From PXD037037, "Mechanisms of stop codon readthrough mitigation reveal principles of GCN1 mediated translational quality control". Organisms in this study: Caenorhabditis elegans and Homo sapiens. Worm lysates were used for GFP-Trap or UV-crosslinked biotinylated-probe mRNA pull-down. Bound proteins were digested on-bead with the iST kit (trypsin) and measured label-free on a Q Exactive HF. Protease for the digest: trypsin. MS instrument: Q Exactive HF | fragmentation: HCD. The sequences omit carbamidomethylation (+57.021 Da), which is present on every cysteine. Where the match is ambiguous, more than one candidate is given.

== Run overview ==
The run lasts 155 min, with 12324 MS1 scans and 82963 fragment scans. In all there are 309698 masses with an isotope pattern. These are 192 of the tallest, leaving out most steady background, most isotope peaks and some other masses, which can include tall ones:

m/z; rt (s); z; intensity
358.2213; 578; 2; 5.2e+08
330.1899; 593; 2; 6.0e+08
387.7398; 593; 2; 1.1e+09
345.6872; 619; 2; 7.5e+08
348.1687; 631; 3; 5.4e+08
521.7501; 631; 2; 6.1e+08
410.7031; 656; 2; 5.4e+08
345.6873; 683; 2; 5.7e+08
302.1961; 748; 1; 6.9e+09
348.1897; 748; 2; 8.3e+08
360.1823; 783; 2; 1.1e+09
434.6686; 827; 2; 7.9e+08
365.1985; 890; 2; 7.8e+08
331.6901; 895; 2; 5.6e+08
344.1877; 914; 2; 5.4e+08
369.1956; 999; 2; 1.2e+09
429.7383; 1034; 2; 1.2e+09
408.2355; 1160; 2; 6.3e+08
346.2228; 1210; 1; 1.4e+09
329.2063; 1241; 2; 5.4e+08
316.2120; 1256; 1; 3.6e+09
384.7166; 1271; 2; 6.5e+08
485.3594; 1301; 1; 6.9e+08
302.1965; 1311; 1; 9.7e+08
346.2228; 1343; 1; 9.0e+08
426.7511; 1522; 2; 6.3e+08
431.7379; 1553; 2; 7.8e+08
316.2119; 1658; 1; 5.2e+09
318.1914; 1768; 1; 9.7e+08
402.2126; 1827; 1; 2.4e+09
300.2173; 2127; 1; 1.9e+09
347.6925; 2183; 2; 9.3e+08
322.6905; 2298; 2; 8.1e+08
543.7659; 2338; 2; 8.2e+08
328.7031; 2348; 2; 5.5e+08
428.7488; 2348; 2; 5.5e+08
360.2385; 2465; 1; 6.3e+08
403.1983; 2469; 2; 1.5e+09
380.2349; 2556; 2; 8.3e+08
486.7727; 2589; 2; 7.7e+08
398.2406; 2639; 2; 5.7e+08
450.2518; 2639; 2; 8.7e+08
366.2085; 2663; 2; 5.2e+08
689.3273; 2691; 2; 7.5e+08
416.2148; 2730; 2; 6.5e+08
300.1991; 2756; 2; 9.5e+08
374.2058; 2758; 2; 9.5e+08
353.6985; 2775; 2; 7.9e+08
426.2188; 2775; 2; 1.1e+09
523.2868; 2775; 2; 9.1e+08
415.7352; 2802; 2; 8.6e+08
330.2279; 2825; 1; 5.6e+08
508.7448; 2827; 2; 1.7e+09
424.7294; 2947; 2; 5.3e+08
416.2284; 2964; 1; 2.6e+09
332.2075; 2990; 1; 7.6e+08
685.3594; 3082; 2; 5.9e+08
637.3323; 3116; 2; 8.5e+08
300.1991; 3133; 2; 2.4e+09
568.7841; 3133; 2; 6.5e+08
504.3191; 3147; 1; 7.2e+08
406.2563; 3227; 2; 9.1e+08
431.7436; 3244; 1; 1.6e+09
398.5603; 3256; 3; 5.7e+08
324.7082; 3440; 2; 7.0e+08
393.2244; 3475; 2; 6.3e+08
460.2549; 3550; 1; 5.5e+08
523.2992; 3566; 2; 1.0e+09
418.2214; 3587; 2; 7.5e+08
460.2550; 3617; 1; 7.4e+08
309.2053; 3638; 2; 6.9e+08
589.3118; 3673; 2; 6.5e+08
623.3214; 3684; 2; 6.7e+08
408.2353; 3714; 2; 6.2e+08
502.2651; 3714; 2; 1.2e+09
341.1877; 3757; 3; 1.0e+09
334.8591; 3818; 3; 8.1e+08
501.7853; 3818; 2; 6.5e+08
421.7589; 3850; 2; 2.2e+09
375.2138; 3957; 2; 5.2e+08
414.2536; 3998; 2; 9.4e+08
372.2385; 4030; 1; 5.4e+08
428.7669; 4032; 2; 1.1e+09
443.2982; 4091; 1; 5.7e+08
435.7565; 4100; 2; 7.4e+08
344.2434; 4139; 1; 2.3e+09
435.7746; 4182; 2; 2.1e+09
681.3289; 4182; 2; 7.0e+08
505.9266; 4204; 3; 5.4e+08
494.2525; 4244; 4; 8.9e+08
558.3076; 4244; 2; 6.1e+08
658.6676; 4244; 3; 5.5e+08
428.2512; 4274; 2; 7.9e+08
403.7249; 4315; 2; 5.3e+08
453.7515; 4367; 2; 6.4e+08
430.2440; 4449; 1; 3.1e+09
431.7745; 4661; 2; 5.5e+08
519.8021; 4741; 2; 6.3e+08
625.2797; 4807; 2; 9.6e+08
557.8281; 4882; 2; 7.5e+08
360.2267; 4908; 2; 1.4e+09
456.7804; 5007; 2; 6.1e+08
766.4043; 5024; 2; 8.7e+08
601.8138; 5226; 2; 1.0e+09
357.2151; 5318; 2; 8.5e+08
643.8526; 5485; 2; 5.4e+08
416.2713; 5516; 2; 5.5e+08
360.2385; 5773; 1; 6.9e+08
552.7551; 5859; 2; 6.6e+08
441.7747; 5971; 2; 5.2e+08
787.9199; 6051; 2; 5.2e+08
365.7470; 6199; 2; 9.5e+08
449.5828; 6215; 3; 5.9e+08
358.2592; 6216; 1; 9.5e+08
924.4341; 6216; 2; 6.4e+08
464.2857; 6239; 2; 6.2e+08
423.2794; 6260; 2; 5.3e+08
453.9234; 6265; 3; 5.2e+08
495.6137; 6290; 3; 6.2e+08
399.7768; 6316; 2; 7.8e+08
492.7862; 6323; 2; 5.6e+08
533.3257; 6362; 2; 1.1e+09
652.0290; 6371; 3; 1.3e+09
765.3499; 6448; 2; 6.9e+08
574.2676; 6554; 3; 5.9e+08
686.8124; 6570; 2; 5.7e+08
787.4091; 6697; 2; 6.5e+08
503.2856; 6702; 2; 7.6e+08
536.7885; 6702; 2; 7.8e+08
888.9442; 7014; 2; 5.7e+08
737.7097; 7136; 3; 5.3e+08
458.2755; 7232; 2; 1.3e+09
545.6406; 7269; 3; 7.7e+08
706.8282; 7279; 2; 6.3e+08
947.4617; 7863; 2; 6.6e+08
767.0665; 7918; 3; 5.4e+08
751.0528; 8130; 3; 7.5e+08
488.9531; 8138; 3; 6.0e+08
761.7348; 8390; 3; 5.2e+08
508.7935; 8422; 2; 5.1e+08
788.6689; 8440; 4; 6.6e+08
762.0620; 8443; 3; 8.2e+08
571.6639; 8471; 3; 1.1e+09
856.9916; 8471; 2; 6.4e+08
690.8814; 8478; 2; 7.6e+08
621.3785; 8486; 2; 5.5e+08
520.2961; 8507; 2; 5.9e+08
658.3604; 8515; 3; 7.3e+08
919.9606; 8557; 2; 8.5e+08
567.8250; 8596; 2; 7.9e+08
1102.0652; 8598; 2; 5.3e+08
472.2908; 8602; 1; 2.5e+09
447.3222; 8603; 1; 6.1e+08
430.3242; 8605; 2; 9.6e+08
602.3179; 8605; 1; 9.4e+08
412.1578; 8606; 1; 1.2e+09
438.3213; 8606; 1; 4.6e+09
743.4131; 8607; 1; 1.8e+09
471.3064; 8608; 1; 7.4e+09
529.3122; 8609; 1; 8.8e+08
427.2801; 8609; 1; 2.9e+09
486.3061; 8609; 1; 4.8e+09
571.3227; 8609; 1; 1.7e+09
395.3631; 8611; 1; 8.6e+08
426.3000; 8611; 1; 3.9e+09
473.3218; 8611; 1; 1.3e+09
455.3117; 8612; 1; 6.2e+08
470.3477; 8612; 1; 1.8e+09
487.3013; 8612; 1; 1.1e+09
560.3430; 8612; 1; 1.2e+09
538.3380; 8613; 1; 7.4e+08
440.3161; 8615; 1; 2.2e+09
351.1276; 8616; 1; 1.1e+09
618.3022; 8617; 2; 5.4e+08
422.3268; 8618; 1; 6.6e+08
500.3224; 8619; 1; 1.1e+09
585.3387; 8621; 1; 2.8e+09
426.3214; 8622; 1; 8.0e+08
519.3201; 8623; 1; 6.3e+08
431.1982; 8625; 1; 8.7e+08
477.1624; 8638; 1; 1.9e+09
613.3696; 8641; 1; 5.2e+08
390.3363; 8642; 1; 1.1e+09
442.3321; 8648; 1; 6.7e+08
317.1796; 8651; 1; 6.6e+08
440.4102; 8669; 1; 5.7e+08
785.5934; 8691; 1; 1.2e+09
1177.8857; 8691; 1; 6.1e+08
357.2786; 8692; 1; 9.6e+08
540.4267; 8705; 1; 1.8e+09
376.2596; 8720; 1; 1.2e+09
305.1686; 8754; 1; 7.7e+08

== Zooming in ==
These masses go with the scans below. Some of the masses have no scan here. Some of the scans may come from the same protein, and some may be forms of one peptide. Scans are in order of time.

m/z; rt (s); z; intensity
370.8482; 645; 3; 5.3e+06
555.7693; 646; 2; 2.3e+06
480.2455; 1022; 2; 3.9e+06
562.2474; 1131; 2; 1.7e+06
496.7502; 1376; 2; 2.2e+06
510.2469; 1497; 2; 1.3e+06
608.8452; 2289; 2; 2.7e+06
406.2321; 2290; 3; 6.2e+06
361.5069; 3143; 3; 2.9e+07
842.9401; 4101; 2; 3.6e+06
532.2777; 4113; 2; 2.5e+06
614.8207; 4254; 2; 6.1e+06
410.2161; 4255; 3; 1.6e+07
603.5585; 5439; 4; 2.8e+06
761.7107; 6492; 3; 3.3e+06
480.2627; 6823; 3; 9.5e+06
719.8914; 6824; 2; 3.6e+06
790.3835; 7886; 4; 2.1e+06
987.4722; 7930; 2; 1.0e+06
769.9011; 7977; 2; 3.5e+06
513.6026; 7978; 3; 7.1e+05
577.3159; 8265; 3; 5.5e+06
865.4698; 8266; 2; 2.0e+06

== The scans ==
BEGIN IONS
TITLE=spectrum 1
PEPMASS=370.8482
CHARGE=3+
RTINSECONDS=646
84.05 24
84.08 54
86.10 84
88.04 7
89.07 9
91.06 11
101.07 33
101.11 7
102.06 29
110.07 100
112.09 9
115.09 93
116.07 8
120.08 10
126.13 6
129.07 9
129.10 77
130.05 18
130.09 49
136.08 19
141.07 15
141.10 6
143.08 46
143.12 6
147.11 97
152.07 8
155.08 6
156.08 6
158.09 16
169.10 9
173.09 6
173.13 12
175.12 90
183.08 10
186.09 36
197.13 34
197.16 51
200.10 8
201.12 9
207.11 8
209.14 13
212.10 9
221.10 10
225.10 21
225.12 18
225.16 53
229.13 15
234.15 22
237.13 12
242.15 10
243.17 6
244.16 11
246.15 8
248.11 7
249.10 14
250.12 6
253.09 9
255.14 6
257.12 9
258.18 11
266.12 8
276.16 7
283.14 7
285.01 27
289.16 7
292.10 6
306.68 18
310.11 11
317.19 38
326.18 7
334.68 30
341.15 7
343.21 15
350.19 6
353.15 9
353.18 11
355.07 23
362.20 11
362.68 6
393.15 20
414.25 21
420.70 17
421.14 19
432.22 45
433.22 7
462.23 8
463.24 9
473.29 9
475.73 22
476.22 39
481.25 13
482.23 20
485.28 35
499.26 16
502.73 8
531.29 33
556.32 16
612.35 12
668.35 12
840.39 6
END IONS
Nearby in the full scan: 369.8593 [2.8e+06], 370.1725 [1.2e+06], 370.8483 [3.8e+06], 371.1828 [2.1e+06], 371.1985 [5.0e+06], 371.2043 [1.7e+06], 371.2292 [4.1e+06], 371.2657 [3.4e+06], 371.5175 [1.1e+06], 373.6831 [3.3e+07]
Top hit: AAQGDHVDAAR
Match probability: 0.99
Ions assigned:
84.05,Imm-Q-17
88.04,Imm-D
101.07,Imm-Q
110.07,Imm-H
112.09,Imm-R-17
115.09,a2
143.08,b2
158.09,y1-17
175.12,y1
229.13,y2-17
246.15,y2
257.12,internal-AQG
310.11,internal-GDH
317.19,y3
334.68,y6^2+
420.70,y8^2+
432.22,y4
475.73,y9-18^2+
476.22,y9-17^2+
531.29,y5
668.35,y6

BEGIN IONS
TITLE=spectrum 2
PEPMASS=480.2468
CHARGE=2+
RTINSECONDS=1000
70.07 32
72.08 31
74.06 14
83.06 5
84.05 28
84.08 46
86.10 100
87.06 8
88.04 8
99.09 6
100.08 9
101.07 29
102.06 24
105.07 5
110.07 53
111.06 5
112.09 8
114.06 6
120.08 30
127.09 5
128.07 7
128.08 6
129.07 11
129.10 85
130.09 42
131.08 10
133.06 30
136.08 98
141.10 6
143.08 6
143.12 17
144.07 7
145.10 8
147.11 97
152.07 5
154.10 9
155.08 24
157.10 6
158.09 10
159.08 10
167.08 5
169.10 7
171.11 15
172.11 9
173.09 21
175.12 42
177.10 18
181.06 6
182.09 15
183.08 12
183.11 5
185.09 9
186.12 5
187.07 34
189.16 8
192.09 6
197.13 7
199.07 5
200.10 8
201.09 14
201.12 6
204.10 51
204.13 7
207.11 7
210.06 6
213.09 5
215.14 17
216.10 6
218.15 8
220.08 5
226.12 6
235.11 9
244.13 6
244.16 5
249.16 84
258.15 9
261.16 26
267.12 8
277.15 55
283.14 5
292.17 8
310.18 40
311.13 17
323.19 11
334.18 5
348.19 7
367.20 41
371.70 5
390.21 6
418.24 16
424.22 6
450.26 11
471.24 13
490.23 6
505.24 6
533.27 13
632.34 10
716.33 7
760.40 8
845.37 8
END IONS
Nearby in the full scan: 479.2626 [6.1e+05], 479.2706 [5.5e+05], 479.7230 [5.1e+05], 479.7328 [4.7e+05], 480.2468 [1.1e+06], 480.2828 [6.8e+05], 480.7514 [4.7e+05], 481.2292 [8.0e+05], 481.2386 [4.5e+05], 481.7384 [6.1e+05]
Top hit: QAQVDAATR
Match probability: 0.90
Ions assigned:
72.08,Imm-V
74.06,Imm-T
84.05,Imm-Q-17
88.04,Imm-D
101.07,a1
112.09,Imm-R-17
158.09,y1-17
172.11,a2
175.12,y1
182.09,b2-18
183.08,b2-17
200.10,b2
311.13,b3-17
371.70,y7-18^2+
418.24,y4
471.24,prec-18^2+
533.27,y5
632.34,y6
760.40,y7

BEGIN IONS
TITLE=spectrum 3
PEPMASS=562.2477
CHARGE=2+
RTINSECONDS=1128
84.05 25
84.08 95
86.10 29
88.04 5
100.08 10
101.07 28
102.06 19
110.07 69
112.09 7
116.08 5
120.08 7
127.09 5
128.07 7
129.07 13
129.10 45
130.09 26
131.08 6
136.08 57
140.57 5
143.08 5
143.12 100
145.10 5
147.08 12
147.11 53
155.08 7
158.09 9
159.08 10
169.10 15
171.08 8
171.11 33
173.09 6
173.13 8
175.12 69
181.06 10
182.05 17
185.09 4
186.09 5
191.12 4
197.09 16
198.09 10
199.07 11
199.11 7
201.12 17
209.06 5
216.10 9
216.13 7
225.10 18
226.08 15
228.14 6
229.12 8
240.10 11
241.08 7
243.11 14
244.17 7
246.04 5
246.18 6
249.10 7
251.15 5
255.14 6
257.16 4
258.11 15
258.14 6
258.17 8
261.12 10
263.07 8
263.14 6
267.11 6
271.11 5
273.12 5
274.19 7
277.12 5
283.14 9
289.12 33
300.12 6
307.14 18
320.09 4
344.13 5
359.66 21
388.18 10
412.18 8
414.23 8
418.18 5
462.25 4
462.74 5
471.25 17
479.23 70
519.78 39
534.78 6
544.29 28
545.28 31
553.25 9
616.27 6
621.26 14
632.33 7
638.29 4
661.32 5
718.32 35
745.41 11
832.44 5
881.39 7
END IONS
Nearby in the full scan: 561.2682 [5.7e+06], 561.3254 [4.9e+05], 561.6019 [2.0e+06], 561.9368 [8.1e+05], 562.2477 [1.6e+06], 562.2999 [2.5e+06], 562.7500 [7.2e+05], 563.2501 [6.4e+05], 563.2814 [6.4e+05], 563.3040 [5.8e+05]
Top hit: QNYPGQECK
Match probability: 0.99
Ions assigned:
84.05,Imm-E-18
84.08,Imm-K-17
101.07,a1
102.06,Imm-E
129.10,y1-18
130.09,y1-17
136.08,Imm-Y
147.11,y1
225.10,b2-18
226.08,b2-17
243.11,b2
283.14,internal-PGQ
307.14,y2
359.66,y6^2+
412.18,internal-PGQE
418.18,y3-18
553.25,prec-18^2+
621.26,y5
718.32,y6
881.39,y7

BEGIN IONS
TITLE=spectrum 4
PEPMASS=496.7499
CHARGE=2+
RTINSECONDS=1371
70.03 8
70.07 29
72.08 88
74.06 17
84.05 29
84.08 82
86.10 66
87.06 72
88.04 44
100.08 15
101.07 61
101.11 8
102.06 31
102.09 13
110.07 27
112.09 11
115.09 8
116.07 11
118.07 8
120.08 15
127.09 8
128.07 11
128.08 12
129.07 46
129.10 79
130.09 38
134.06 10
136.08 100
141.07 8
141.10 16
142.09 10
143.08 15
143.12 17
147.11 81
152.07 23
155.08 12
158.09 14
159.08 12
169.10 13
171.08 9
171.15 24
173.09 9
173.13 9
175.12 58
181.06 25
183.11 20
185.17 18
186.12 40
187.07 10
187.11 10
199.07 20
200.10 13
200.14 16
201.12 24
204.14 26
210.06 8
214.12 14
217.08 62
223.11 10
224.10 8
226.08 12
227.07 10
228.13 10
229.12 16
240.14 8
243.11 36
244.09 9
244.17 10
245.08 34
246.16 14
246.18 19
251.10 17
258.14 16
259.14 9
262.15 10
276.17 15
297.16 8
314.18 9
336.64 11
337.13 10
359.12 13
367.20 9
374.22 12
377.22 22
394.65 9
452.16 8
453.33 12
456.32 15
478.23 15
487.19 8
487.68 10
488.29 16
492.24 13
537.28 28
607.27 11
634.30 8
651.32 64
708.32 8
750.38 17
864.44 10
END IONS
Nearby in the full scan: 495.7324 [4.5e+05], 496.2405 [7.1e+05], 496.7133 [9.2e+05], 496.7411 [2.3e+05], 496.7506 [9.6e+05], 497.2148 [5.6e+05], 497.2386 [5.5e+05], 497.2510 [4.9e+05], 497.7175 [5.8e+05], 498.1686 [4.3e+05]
Top hit: GANVNYQAR
Match probability: 0.99
Ions assigned:
72.08,Imm-V
84.05,Imm-Q-17
87.06,Imm-N
101.07,a2
112.09,Imm-R-17
129.07,b2
136.08,Imm-Y
158.09,y1-17
175.12,y1
226.08,b3-17
243.11,b3
246.16,y2
374.22,y3
537.28,y4
634.30,y5-17
651.32,y5
750.38,y6
864.44,y7

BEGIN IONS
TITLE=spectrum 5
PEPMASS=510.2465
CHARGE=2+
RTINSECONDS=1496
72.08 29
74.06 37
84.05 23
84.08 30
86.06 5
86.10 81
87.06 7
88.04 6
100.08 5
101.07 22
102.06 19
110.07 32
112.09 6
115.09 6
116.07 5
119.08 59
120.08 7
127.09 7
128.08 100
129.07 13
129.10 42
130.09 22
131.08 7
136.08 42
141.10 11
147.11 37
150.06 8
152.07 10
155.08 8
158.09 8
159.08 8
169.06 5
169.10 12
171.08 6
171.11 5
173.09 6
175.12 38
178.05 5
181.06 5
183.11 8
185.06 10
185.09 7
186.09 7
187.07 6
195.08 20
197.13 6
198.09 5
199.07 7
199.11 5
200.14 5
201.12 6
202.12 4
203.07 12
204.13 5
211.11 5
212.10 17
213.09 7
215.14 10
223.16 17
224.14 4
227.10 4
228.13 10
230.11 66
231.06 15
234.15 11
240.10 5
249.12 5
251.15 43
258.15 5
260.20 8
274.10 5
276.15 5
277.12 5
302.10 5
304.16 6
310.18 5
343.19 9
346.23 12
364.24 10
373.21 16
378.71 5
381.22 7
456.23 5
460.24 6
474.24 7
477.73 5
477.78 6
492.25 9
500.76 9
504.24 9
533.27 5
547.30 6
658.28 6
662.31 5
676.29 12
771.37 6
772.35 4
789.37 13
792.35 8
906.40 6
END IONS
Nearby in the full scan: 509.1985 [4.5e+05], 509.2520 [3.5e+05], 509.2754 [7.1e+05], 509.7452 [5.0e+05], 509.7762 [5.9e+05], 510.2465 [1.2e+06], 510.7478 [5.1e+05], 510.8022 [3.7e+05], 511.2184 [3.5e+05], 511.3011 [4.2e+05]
Top hit: INSGGMSPEK
Match probability: 0.99
Ions assigned:
84.05,Imm-E-18
84.08,Imm-K-17
86.10,Imm-L/I
87.06,Imm-N
102.06,Imm-E
129.10,y1-18
130.09,y1-17
147.11,y1
200.14,a2
211.11,b2-17
228.13,b2
258.15,y2-18
276.15,y2
373.21,y3
460.24,y4
792.35,y8
906.40,y9

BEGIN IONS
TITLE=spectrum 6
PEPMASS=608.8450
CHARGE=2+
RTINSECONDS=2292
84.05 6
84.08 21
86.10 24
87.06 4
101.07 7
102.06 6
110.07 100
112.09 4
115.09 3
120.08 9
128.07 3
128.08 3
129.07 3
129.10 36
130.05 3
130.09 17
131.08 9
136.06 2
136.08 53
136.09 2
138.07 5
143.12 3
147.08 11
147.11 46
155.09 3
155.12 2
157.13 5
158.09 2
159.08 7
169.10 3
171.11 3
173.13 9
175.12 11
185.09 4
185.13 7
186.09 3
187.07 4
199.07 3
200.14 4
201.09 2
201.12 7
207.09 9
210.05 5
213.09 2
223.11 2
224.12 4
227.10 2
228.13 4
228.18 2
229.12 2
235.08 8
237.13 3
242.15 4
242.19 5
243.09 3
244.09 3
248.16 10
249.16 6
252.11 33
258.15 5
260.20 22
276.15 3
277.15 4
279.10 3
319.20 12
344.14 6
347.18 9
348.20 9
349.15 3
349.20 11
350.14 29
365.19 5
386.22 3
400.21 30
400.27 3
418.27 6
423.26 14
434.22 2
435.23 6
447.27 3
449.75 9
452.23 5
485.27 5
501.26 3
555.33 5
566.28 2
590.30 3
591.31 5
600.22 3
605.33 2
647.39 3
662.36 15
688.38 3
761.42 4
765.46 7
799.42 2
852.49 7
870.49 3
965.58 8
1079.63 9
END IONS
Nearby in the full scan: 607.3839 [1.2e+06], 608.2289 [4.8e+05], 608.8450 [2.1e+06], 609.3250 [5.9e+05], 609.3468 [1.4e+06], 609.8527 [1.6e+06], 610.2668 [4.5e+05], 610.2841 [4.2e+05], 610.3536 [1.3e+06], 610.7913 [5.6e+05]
Top hit: HNISPLHVATK
Match probability: 0.99
Ions assigned:
84.08,Imm-K-17
86.10,Imm-L/I
87.06,Imm-N
110.07,Imm-H
129.10,y1-18
130.09,y1-17
143.12,internal-VA-28
147.11,y1
171.11,internal-VA
173.13,internal-IS-28
185.09,internal-SP
200.14,internal-NI-28
201.12,internal-IS
224.12,a2
228.13,internal-NI
235.08,b2-17
237.13,internal-HV
248.16,y2
252.11,b2
319.20,y3
347.18,b3-18
365.19,b3
400.21,b7^2+
418.27,y4
434.22,b4-18
447.27,internal-PLHV
449.75,b8^2+
452.23,b4
485.27,b9^2+
555.33,y5
662.36,b6
765.46,y7
799.42,b7
852.49,y8
965.58,y9
1079.63,y10

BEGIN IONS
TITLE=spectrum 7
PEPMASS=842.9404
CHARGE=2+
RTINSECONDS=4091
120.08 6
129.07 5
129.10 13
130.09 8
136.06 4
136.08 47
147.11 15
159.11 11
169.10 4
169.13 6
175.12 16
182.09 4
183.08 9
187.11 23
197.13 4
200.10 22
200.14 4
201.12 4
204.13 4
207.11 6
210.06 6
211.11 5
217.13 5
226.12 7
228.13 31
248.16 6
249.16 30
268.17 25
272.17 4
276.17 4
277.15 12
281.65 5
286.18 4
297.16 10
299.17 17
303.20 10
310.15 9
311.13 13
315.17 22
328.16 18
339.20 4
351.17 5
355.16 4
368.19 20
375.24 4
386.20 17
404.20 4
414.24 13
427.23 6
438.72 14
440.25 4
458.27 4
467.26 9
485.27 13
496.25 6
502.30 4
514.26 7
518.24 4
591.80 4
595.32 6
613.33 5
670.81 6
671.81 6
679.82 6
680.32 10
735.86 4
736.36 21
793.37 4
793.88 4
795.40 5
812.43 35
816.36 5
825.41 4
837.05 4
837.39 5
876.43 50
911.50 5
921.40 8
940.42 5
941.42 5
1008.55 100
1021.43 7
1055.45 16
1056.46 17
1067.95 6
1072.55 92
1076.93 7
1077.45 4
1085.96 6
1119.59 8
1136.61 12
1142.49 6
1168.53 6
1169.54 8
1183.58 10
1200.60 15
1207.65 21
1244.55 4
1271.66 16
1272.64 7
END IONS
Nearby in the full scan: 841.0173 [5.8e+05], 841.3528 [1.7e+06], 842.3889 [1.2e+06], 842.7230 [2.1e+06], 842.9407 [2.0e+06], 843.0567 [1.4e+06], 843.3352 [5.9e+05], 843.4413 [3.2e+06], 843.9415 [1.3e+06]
Top hit: VSVQAQPVPQEM(+15.99)VTR
Match probability: 0.99
Ions assigned:
159.11,a2
169.10,b2-18
175.12,y1
187.11,b2
268.17,b3-18
276.17,y2
286.18,b3
297.16,internal-AQP
299.17,internal-VQA
315.17,internal-SVQ
328.16,internal-QAQ
355.16,internal-PQE
375.24,y3
386.20,internal-SVQA
414.24,b4
427.23,internal-VQAQ
438.72,y7^2+
458.27,y4-64
467.26,b5-18
485.27,b5
591.80,y10-18^2+
595.32,b6-18
613.33,b6
812.43,y7-64
876.43,y7
911.50,y8-64
1008.55,y9-64
1072.55,y9
1136.61,y10-64
1183.58,y10-17
1200.60,y10
1207.65,y11-64
1271.66,y11

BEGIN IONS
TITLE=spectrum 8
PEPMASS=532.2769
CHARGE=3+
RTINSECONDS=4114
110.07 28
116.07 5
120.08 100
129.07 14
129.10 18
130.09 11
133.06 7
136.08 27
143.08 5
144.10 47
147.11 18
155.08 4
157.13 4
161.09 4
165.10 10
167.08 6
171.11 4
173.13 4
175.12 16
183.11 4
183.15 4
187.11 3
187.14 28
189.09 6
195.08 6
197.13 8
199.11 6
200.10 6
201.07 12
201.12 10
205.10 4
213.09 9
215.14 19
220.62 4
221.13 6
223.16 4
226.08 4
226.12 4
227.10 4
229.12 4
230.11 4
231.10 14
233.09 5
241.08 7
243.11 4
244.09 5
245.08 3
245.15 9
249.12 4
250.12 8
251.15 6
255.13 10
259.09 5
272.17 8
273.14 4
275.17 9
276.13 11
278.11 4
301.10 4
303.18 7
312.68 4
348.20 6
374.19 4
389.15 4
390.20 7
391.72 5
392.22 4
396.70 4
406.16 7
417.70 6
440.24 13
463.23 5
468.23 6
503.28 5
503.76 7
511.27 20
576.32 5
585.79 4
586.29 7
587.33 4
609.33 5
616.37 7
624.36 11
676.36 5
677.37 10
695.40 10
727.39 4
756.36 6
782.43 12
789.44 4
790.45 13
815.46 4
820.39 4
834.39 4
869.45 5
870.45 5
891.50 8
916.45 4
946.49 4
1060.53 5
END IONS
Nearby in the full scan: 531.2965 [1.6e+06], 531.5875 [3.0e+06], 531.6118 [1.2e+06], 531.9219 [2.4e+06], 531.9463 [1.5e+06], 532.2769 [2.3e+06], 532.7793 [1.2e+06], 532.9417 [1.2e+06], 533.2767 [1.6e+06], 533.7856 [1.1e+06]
Top hit: AGFTPLHLSAQEGHK at M+2
Match probability: 0.45
Competing matches: anything else [0.55]
Ions assigned:
110.07,Imm-H
120.08,Imm-F
129.07,b2
129.10,y1-18
130.09,y1-17
147.11,y1
276.13,b3
348.20,internal-PLH
503.76,y9^2+
587.33,b6
756.36,y7
869.45,y8
870.45,y8 isotope

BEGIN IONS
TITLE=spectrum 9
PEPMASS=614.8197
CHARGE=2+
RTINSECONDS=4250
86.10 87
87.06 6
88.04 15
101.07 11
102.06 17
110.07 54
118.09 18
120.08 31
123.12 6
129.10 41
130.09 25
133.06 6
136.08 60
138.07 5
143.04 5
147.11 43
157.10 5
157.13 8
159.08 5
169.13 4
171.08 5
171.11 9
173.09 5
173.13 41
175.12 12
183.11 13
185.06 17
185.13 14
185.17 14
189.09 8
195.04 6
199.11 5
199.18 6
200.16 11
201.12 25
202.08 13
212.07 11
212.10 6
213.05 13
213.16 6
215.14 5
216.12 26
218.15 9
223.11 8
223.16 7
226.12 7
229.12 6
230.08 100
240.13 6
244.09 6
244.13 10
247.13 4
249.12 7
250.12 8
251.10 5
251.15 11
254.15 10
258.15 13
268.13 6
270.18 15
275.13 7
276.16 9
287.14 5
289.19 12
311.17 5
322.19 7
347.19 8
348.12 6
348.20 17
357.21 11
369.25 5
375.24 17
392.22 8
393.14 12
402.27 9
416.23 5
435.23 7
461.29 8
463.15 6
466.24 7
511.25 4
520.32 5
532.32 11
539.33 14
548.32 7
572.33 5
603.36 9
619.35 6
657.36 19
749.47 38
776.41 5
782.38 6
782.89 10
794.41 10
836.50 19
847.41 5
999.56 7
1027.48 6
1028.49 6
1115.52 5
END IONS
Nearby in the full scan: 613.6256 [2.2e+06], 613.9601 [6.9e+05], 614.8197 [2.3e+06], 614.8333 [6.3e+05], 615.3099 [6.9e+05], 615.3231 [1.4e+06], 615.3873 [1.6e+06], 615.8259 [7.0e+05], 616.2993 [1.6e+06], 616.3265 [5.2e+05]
Top hit: DNYSPLHIAAK
Match probability: 0.99
Ions assigned:
86.10,Imm-L/I
87.06,Imm-N
88.04,a1
110.07,Imm-H
129.10,y1-18
130.09,y1-17
136.08,Imm-Y
147.11,y1
157.13,internal-IA-28
185.13,internal-IA
201.12,y2-17
202.08,a2
212.07,b2-18
213.05,b2-17
218.15,y2
223.11,internal-YS-28
223.16,internal-LH-28
230.08,b2
251.10,internal-YS
251.15,internal-LH
289.19,y3
322.19,internal-HIA
348.20,internal-PLH
375.24,y7^2+
393.14,b3
402.27,y4
435.23,internal-SPLH
461.29,internal-PLHI
463.15,b4-17
532.32,internal-PLHIA
539.33,y5
603.36,internal-PLHIAA
749.47,y7
836.50,y8
999.56,y9

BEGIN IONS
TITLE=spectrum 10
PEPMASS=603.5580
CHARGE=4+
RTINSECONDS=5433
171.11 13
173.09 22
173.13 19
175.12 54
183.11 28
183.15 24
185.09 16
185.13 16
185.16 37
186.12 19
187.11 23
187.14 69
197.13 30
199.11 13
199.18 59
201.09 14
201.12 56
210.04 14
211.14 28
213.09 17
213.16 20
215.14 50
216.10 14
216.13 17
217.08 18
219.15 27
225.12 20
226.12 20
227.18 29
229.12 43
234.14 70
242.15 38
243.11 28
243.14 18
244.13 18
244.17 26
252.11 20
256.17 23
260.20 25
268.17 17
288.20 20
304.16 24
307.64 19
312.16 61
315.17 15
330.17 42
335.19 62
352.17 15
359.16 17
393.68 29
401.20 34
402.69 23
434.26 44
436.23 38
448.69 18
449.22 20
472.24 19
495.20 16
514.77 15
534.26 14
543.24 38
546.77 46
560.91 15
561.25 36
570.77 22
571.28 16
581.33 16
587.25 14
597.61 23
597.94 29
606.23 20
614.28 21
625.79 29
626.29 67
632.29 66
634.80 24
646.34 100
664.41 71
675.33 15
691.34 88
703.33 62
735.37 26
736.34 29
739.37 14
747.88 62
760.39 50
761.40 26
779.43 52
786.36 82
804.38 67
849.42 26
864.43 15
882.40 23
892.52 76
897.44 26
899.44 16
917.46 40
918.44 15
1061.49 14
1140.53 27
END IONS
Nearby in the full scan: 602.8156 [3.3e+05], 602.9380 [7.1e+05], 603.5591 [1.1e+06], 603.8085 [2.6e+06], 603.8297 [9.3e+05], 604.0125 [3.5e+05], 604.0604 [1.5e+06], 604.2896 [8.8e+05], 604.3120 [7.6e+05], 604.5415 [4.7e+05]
Top hit: KDDTTAATLLLQNEHNPDVTSK
Match probability: 0.99
Ions assigned:
173.09,internal-TA
173.13,internal-VT-28
183.11,internal-VT-18
185.09,internal-PD-28
187.14,internal-TL-28
197.13,internal-TL-18
199.18,internal-LL-28
201.12,internal-VT
213.09,internal-PD
215.14,internal-TL
216.13,a2
217.08,internal-DT
226.12,b2-18
227.18,internal-LL
234.14,y2
242.15,internal-LQ
243.11,internal-QN
244.13,b2
252.11,internal-HN
307.64,b6-18^2+
312.16,internal-PDV
315.17,y6-17^2+
335.19,y3
352.17,b7^2+
359.16,b3
393.68,b8-18^2+
402.69,b8^2+
434.26,y4
449.22,y8^2+
495.20,internal-NEHN
543.24,b5-18
561.25,b5
570.77,y10^2+
614.28,b6-18
625.79,y11-18^2+
626.29,y11-17^2+
632.29,b6
634.80,y11^2+
646.34,y6
675.33,a7
691.34,y12^2+
703.33,b7
739.37,y13-17^2+
747.88,y13^2+
760.39,y7
786.36,b8-18
804.38,b8
897.44,y8
899.44,b9-18
917.46,b9
1140.53,y10

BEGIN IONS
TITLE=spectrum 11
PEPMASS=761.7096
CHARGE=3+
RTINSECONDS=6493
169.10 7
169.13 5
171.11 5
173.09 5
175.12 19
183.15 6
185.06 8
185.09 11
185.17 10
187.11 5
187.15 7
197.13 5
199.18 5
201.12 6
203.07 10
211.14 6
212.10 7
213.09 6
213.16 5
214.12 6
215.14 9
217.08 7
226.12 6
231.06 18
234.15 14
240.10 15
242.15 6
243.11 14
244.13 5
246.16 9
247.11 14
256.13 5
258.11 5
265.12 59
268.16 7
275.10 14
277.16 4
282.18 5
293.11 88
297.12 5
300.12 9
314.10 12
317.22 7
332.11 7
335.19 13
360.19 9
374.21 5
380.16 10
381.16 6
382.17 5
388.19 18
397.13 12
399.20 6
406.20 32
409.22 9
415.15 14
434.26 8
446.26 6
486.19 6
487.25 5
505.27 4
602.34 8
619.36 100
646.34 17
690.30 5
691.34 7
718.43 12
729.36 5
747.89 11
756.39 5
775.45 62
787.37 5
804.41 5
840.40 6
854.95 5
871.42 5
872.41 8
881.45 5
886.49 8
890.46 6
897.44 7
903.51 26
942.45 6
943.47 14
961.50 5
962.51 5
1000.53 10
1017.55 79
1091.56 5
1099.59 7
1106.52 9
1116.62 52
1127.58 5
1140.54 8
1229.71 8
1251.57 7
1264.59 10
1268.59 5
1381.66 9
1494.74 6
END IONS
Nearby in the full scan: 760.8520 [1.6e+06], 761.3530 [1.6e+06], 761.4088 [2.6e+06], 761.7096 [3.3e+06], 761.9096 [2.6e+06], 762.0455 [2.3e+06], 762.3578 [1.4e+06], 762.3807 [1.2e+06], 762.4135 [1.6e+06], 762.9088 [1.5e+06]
Relative to scan 10, the neutral mass is about 128.10 Da lighter. The peaks in common include that scan's y2, y3, y4, y6, y8, y10, y12^2+ and y13^2+. Shifted by that mass: that scan's b3 to 231.06 (b2 here).
Top hit: DDTTAATLLLQNEHNPDVTSK
Match probability: 0.99
Ions assigned:
203.07,a2
231.06,b2
234.15,y2
314.10,b3-18
332.11,b3
335.19,y3
415.15,b4-18
434.26,y4
486.19,b5-18
646.34,y6
691.34,y12^2+
747.89,y13^2+
854.95,y15^2+
881.45,y16-18^2+
890.46,y16^2+
897.44,y8
1140.54,y10
1251.57,y11-17
1268.59,y11
1381.66,y12
1494.74,y13
Apparently also in the isolation window: EYIVNQGVPLYAR [z=2] - y1 175.12, y2 246.16, b2 293.11, b3 406.20, y3 409.22, b4 505.27, y5 619.36, y6 718.43, y7 775.45, y8 903.51, y9 1017.55, y10 1116.62, y11 1229.71

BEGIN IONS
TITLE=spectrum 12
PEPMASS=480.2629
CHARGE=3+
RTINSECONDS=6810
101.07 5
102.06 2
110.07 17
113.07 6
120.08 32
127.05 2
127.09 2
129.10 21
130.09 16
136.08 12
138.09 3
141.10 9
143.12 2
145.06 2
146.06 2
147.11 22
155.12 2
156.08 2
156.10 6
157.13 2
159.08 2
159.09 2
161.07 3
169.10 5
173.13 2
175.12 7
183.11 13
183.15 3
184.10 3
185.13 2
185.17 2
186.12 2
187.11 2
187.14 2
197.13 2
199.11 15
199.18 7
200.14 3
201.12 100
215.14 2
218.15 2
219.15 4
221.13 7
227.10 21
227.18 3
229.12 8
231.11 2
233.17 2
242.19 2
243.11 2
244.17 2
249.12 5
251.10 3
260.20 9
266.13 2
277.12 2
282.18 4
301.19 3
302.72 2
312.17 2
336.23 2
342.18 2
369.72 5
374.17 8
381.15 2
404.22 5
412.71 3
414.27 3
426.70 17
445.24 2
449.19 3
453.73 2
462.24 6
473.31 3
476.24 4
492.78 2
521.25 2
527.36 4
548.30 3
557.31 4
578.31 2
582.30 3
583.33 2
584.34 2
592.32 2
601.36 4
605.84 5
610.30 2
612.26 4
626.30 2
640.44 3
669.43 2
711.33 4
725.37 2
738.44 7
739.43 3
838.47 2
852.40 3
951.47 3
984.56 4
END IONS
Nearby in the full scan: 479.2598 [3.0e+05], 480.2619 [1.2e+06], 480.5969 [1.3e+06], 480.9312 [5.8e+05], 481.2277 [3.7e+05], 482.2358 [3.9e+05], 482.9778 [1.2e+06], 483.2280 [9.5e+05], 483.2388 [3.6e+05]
Top hit: DLPEFVHQNVLK
Match probability: 0.99
Ions assigned:
101.07,Imm-Q
102.06,Imm-E
110.07,Imm-H
120.08,Imm-F
129.10,y1-18
130.09,y1-17
147.11,y1
199.11,internal-PE-28
201.12,a2
227.10,internal-PE
229.12,b2
242.19,y2-18
243.11,internal-QN
249.12,internal-EF-28
260.20,y2
266.13,internal-HQ
277.12,internal-EF
301.19,y5^2+
342.18,internal-QNV
369.72,y6^2+
374.17,internal-PEF
404.22,y10^3+
473.31,y4
492.78,y8^2+
548.30,y9-18^2+
557.31,y9^2+
584.34,y5-17
601.36,y5
605.84,y10^2+
610.30,internal-PEFVH
984.56,y8

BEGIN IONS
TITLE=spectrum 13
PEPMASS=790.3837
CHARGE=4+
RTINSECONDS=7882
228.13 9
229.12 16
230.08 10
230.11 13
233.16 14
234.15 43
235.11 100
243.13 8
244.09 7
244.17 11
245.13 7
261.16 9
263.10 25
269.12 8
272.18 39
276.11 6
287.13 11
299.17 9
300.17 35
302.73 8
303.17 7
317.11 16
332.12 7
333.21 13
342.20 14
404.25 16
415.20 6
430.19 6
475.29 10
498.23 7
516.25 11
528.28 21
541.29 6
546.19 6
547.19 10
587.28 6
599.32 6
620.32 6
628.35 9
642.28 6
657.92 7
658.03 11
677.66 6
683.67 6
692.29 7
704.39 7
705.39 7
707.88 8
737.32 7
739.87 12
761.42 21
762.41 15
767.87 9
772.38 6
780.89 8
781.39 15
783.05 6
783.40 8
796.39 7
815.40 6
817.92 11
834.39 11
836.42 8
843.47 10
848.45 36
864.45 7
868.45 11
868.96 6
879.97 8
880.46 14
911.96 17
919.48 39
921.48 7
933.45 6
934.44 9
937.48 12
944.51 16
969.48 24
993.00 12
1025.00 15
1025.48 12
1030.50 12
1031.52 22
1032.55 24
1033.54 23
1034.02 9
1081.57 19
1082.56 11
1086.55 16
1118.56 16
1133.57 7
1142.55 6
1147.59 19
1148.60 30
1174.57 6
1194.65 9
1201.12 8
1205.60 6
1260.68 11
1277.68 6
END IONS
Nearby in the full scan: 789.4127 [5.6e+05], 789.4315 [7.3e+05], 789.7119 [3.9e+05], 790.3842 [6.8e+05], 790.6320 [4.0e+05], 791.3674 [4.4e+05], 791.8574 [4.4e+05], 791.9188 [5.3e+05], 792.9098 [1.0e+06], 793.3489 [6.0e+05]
Top hit: DFSDNLTQGLQDSTGVHM(+15.99)IHTGEQLLQR at M+2
Match probability: 0.80
Competing matches: DFSDNLTQGLQDSTGVH(+15.99)MIHTGEQLLQR at M+2 [0.05]
Localization is not certain.
Ions assigned for the leading candidate:
235.11,a2
263.10,b2
269.12,internal-TQG-18
287.13,internal-TQG
299.17,internal-QGL
303.17,y2
317.11,internal-SDN
332.12,b3-18
430.19,internal-SDNL
541.29,y9^2+
692.29,b6
707.88,y12-64^2+
739.87,y12^2+
817.92,y14^2+
843.47,y7
868.45,y15^2+
879.97,y16-64^2+
911.96,y16^2+
937.48,y17-64^2+
944.51,y8
969.48,y17^2+
1025.00,y18-17^2+
1081.57,y9
1118.56,y20^2+
1194.65,y10

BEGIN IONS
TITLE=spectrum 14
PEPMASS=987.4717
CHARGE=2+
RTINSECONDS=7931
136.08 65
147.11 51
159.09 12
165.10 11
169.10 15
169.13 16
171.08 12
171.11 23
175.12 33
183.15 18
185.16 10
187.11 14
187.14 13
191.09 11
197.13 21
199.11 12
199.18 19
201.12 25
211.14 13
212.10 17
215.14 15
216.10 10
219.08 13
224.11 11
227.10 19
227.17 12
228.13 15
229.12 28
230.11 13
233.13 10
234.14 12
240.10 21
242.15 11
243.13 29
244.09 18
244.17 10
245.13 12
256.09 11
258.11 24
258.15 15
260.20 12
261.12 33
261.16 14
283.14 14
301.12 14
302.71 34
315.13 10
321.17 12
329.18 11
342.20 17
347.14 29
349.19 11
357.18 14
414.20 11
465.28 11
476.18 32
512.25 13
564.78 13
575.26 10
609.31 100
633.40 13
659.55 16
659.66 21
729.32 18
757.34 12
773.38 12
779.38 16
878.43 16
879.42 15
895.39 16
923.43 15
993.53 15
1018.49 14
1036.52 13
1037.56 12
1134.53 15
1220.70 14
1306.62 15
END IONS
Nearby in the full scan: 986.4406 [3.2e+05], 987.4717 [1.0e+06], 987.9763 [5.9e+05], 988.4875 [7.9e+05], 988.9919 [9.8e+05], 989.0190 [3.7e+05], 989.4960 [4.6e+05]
Top hit: M(+15.99)AQEVYNEAISIPYMAK
Match probability: 0.99
Ions assigned:
136.08,Imm-Y
147.11,y1
191.09,a2
201.12,y2-17
219.08,b2
283.14,b3-64
315.13,internal-NEA
347.14,b3
349.19,y3
357.18,internal-QEV
476.18,b4
512.25,y4
575.26,b5
609.31,y5
878.43,y15^2+
993.53,y9

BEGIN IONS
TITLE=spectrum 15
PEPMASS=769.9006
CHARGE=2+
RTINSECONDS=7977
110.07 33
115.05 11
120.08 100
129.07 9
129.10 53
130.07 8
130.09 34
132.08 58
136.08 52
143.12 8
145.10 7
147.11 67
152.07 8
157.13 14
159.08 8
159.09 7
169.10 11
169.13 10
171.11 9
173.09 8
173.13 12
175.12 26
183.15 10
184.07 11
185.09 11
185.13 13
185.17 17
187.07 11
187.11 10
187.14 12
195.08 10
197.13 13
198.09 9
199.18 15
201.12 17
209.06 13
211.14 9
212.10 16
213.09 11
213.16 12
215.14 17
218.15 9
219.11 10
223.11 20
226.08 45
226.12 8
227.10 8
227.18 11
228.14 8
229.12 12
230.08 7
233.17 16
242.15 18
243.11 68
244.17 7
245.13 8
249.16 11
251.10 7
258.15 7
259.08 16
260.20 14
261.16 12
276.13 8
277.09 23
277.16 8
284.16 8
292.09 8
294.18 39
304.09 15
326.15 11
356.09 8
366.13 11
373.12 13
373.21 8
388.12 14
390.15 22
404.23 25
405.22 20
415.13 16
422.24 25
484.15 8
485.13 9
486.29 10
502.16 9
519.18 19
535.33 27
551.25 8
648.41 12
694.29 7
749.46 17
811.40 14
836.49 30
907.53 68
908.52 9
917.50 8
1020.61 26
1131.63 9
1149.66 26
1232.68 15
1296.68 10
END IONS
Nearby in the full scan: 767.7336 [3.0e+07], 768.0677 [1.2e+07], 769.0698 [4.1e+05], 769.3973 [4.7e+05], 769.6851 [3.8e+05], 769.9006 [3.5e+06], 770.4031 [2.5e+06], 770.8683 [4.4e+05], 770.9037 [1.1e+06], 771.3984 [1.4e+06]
Top hit: NQM(+15.99)EIASTLLQFK
Match probability: 0.99
Ions assigned:
120.08,Imm-F
129.10,y1-18
130.09,y1-17
147.11,y1
226.08,b2-17
243.11,b2
277.16,y2-17
294.18,y2
326.15,b3-64
373.12,b3-17
373.21,internal-IAST
390.15,b3
404.23,y3-18
405.22,y3-17
422.24,y3
502.16,b4-17
519.18,b4
535.33,y4
648.41,y5
749.46,y6
836.49,y7
907.53,y8
1020.61,y9
1131.63,y10-18
1149.66,y10
1296.68,y11

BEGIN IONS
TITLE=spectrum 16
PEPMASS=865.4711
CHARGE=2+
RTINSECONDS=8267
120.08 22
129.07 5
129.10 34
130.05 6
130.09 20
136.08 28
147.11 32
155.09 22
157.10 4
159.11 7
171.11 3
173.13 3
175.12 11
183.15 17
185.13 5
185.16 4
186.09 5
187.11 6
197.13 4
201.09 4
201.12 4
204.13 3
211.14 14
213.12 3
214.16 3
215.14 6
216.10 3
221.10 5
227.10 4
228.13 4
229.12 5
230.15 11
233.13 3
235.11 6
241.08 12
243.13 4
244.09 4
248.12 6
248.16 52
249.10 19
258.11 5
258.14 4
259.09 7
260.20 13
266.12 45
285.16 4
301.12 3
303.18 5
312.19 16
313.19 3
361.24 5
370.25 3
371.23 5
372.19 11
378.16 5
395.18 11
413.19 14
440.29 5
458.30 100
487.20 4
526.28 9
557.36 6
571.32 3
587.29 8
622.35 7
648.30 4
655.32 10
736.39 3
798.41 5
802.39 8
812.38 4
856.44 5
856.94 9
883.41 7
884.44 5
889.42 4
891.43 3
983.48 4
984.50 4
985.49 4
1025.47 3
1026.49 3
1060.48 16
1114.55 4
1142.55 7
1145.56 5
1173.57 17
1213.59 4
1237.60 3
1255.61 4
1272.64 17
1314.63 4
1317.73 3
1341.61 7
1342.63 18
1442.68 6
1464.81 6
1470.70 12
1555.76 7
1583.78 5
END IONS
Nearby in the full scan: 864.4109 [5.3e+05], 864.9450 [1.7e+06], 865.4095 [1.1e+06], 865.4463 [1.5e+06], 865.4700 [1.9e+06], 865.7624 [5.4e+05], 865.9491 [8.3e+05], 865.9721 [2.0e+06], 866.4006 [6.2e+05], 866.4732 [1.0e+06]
Top hit: HQFLEFSGNLVPITK
Match probability: 0.99
Ions assigned:
120.08,Imm-F
129.10,y1-18
130.09,y1-17
147.11,y1
183.15,internal-PI-28
197.13,internal-VP
211.14,internal-PI
215.14,internal-IT
228.13,internal-NL
230.15,y2-18
235.11,internal-FS
243.13,internal-LE
248.16,y2
249.10,b2-17
266.12,b2
285.16,internal-GNL
312.19,internal-PIT
361.24,y3
372.19,internal-SGNL
395.18,b3-18
413.19,b3
440.29,y4-18
458.30,y4
526.28,b4
557.36,y5
587.29,b10^2+
655.32,b5
802.39,b6
889.42,b7
1060.48,b9
1173.57,b10
1255.61,b11-17
1272.64,b11
1317.73,y12
1464.81,y13

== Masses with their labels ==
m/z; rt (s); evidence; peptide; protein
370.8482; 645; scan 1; AAQGDHVDAAR; unc-44
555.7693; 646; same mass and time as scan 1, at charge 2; AAQGDHVDAAR; unc-44
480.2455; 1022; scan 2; QAQVDAATR; unc-44
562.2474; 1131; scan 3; QNYPGQECK; unc-44
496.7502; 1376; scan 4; GANVNYQAR; unc-44
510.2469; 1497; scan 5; INSGGMSPEK; unc-44
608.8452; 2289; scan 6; HNISPLHVATK; unc-44
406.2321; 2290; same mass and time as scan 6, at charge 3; HNISPLHVATK; unc-44
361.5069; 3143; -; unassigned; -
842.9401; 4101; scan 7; VSVQAQPVPQEM(+15.99)VTR; unc-44
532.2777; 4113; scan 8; AGFTPLHLSAQEGHK at M+2 (only a guess); unc-44, if the peptide is right
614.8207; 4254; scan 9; DNYSPLHIAAK; unc-44
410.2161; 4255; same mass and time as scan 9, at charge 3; DNYSPLHIAAK; unc-44
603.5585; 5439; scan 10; KDDTTAATLLLQNEHNPDVTSK; unc-44
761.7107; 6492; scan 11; DDTTAATLLLQNEHNPDVTSK; unc-44
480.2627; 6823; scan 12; DLPEFVHQNVLK; unc-44
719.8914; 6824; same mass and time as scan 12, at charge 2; DLPEFVHQNVLK; unc-44
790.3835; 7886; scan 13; DFSDNLTQGLQDSTGVHM(+15.99)IHTGEQLLQR at M+2 (site uncertain); unc-44
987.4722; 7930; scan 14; M(+15.99)AQEVYNEAISIPYMAK; unc-44
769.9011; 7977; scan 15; NQM(+15.99)EIASTLLQFK; unc-44
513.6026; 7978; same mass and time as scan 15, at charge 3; NQM(+15.99)EIASTLLQFK; unc-44
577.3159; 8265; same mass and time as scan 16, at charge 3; HQFLEFSGNLVPITK; unc-44
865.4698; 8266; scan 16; HQFLEFSGNLVPITK; unc-44

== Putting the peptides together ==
- Scans 1, 2, 3, 4, 5, 6, 7, 9, 10, 11, 12, 13, 14, 15 and 16: 15 peptides of AO13 ankyrin (unc-44, Q17343). These scans cover residues 89-97, 204-225, 250-269, 333-343, 523-533, 634-646, 860-887, 900-909, 1203-1217, 1326-1342, 1393-1407, 1501-1512 and 1537-1545 of its 6994 residues. Scan 8 may belong here too.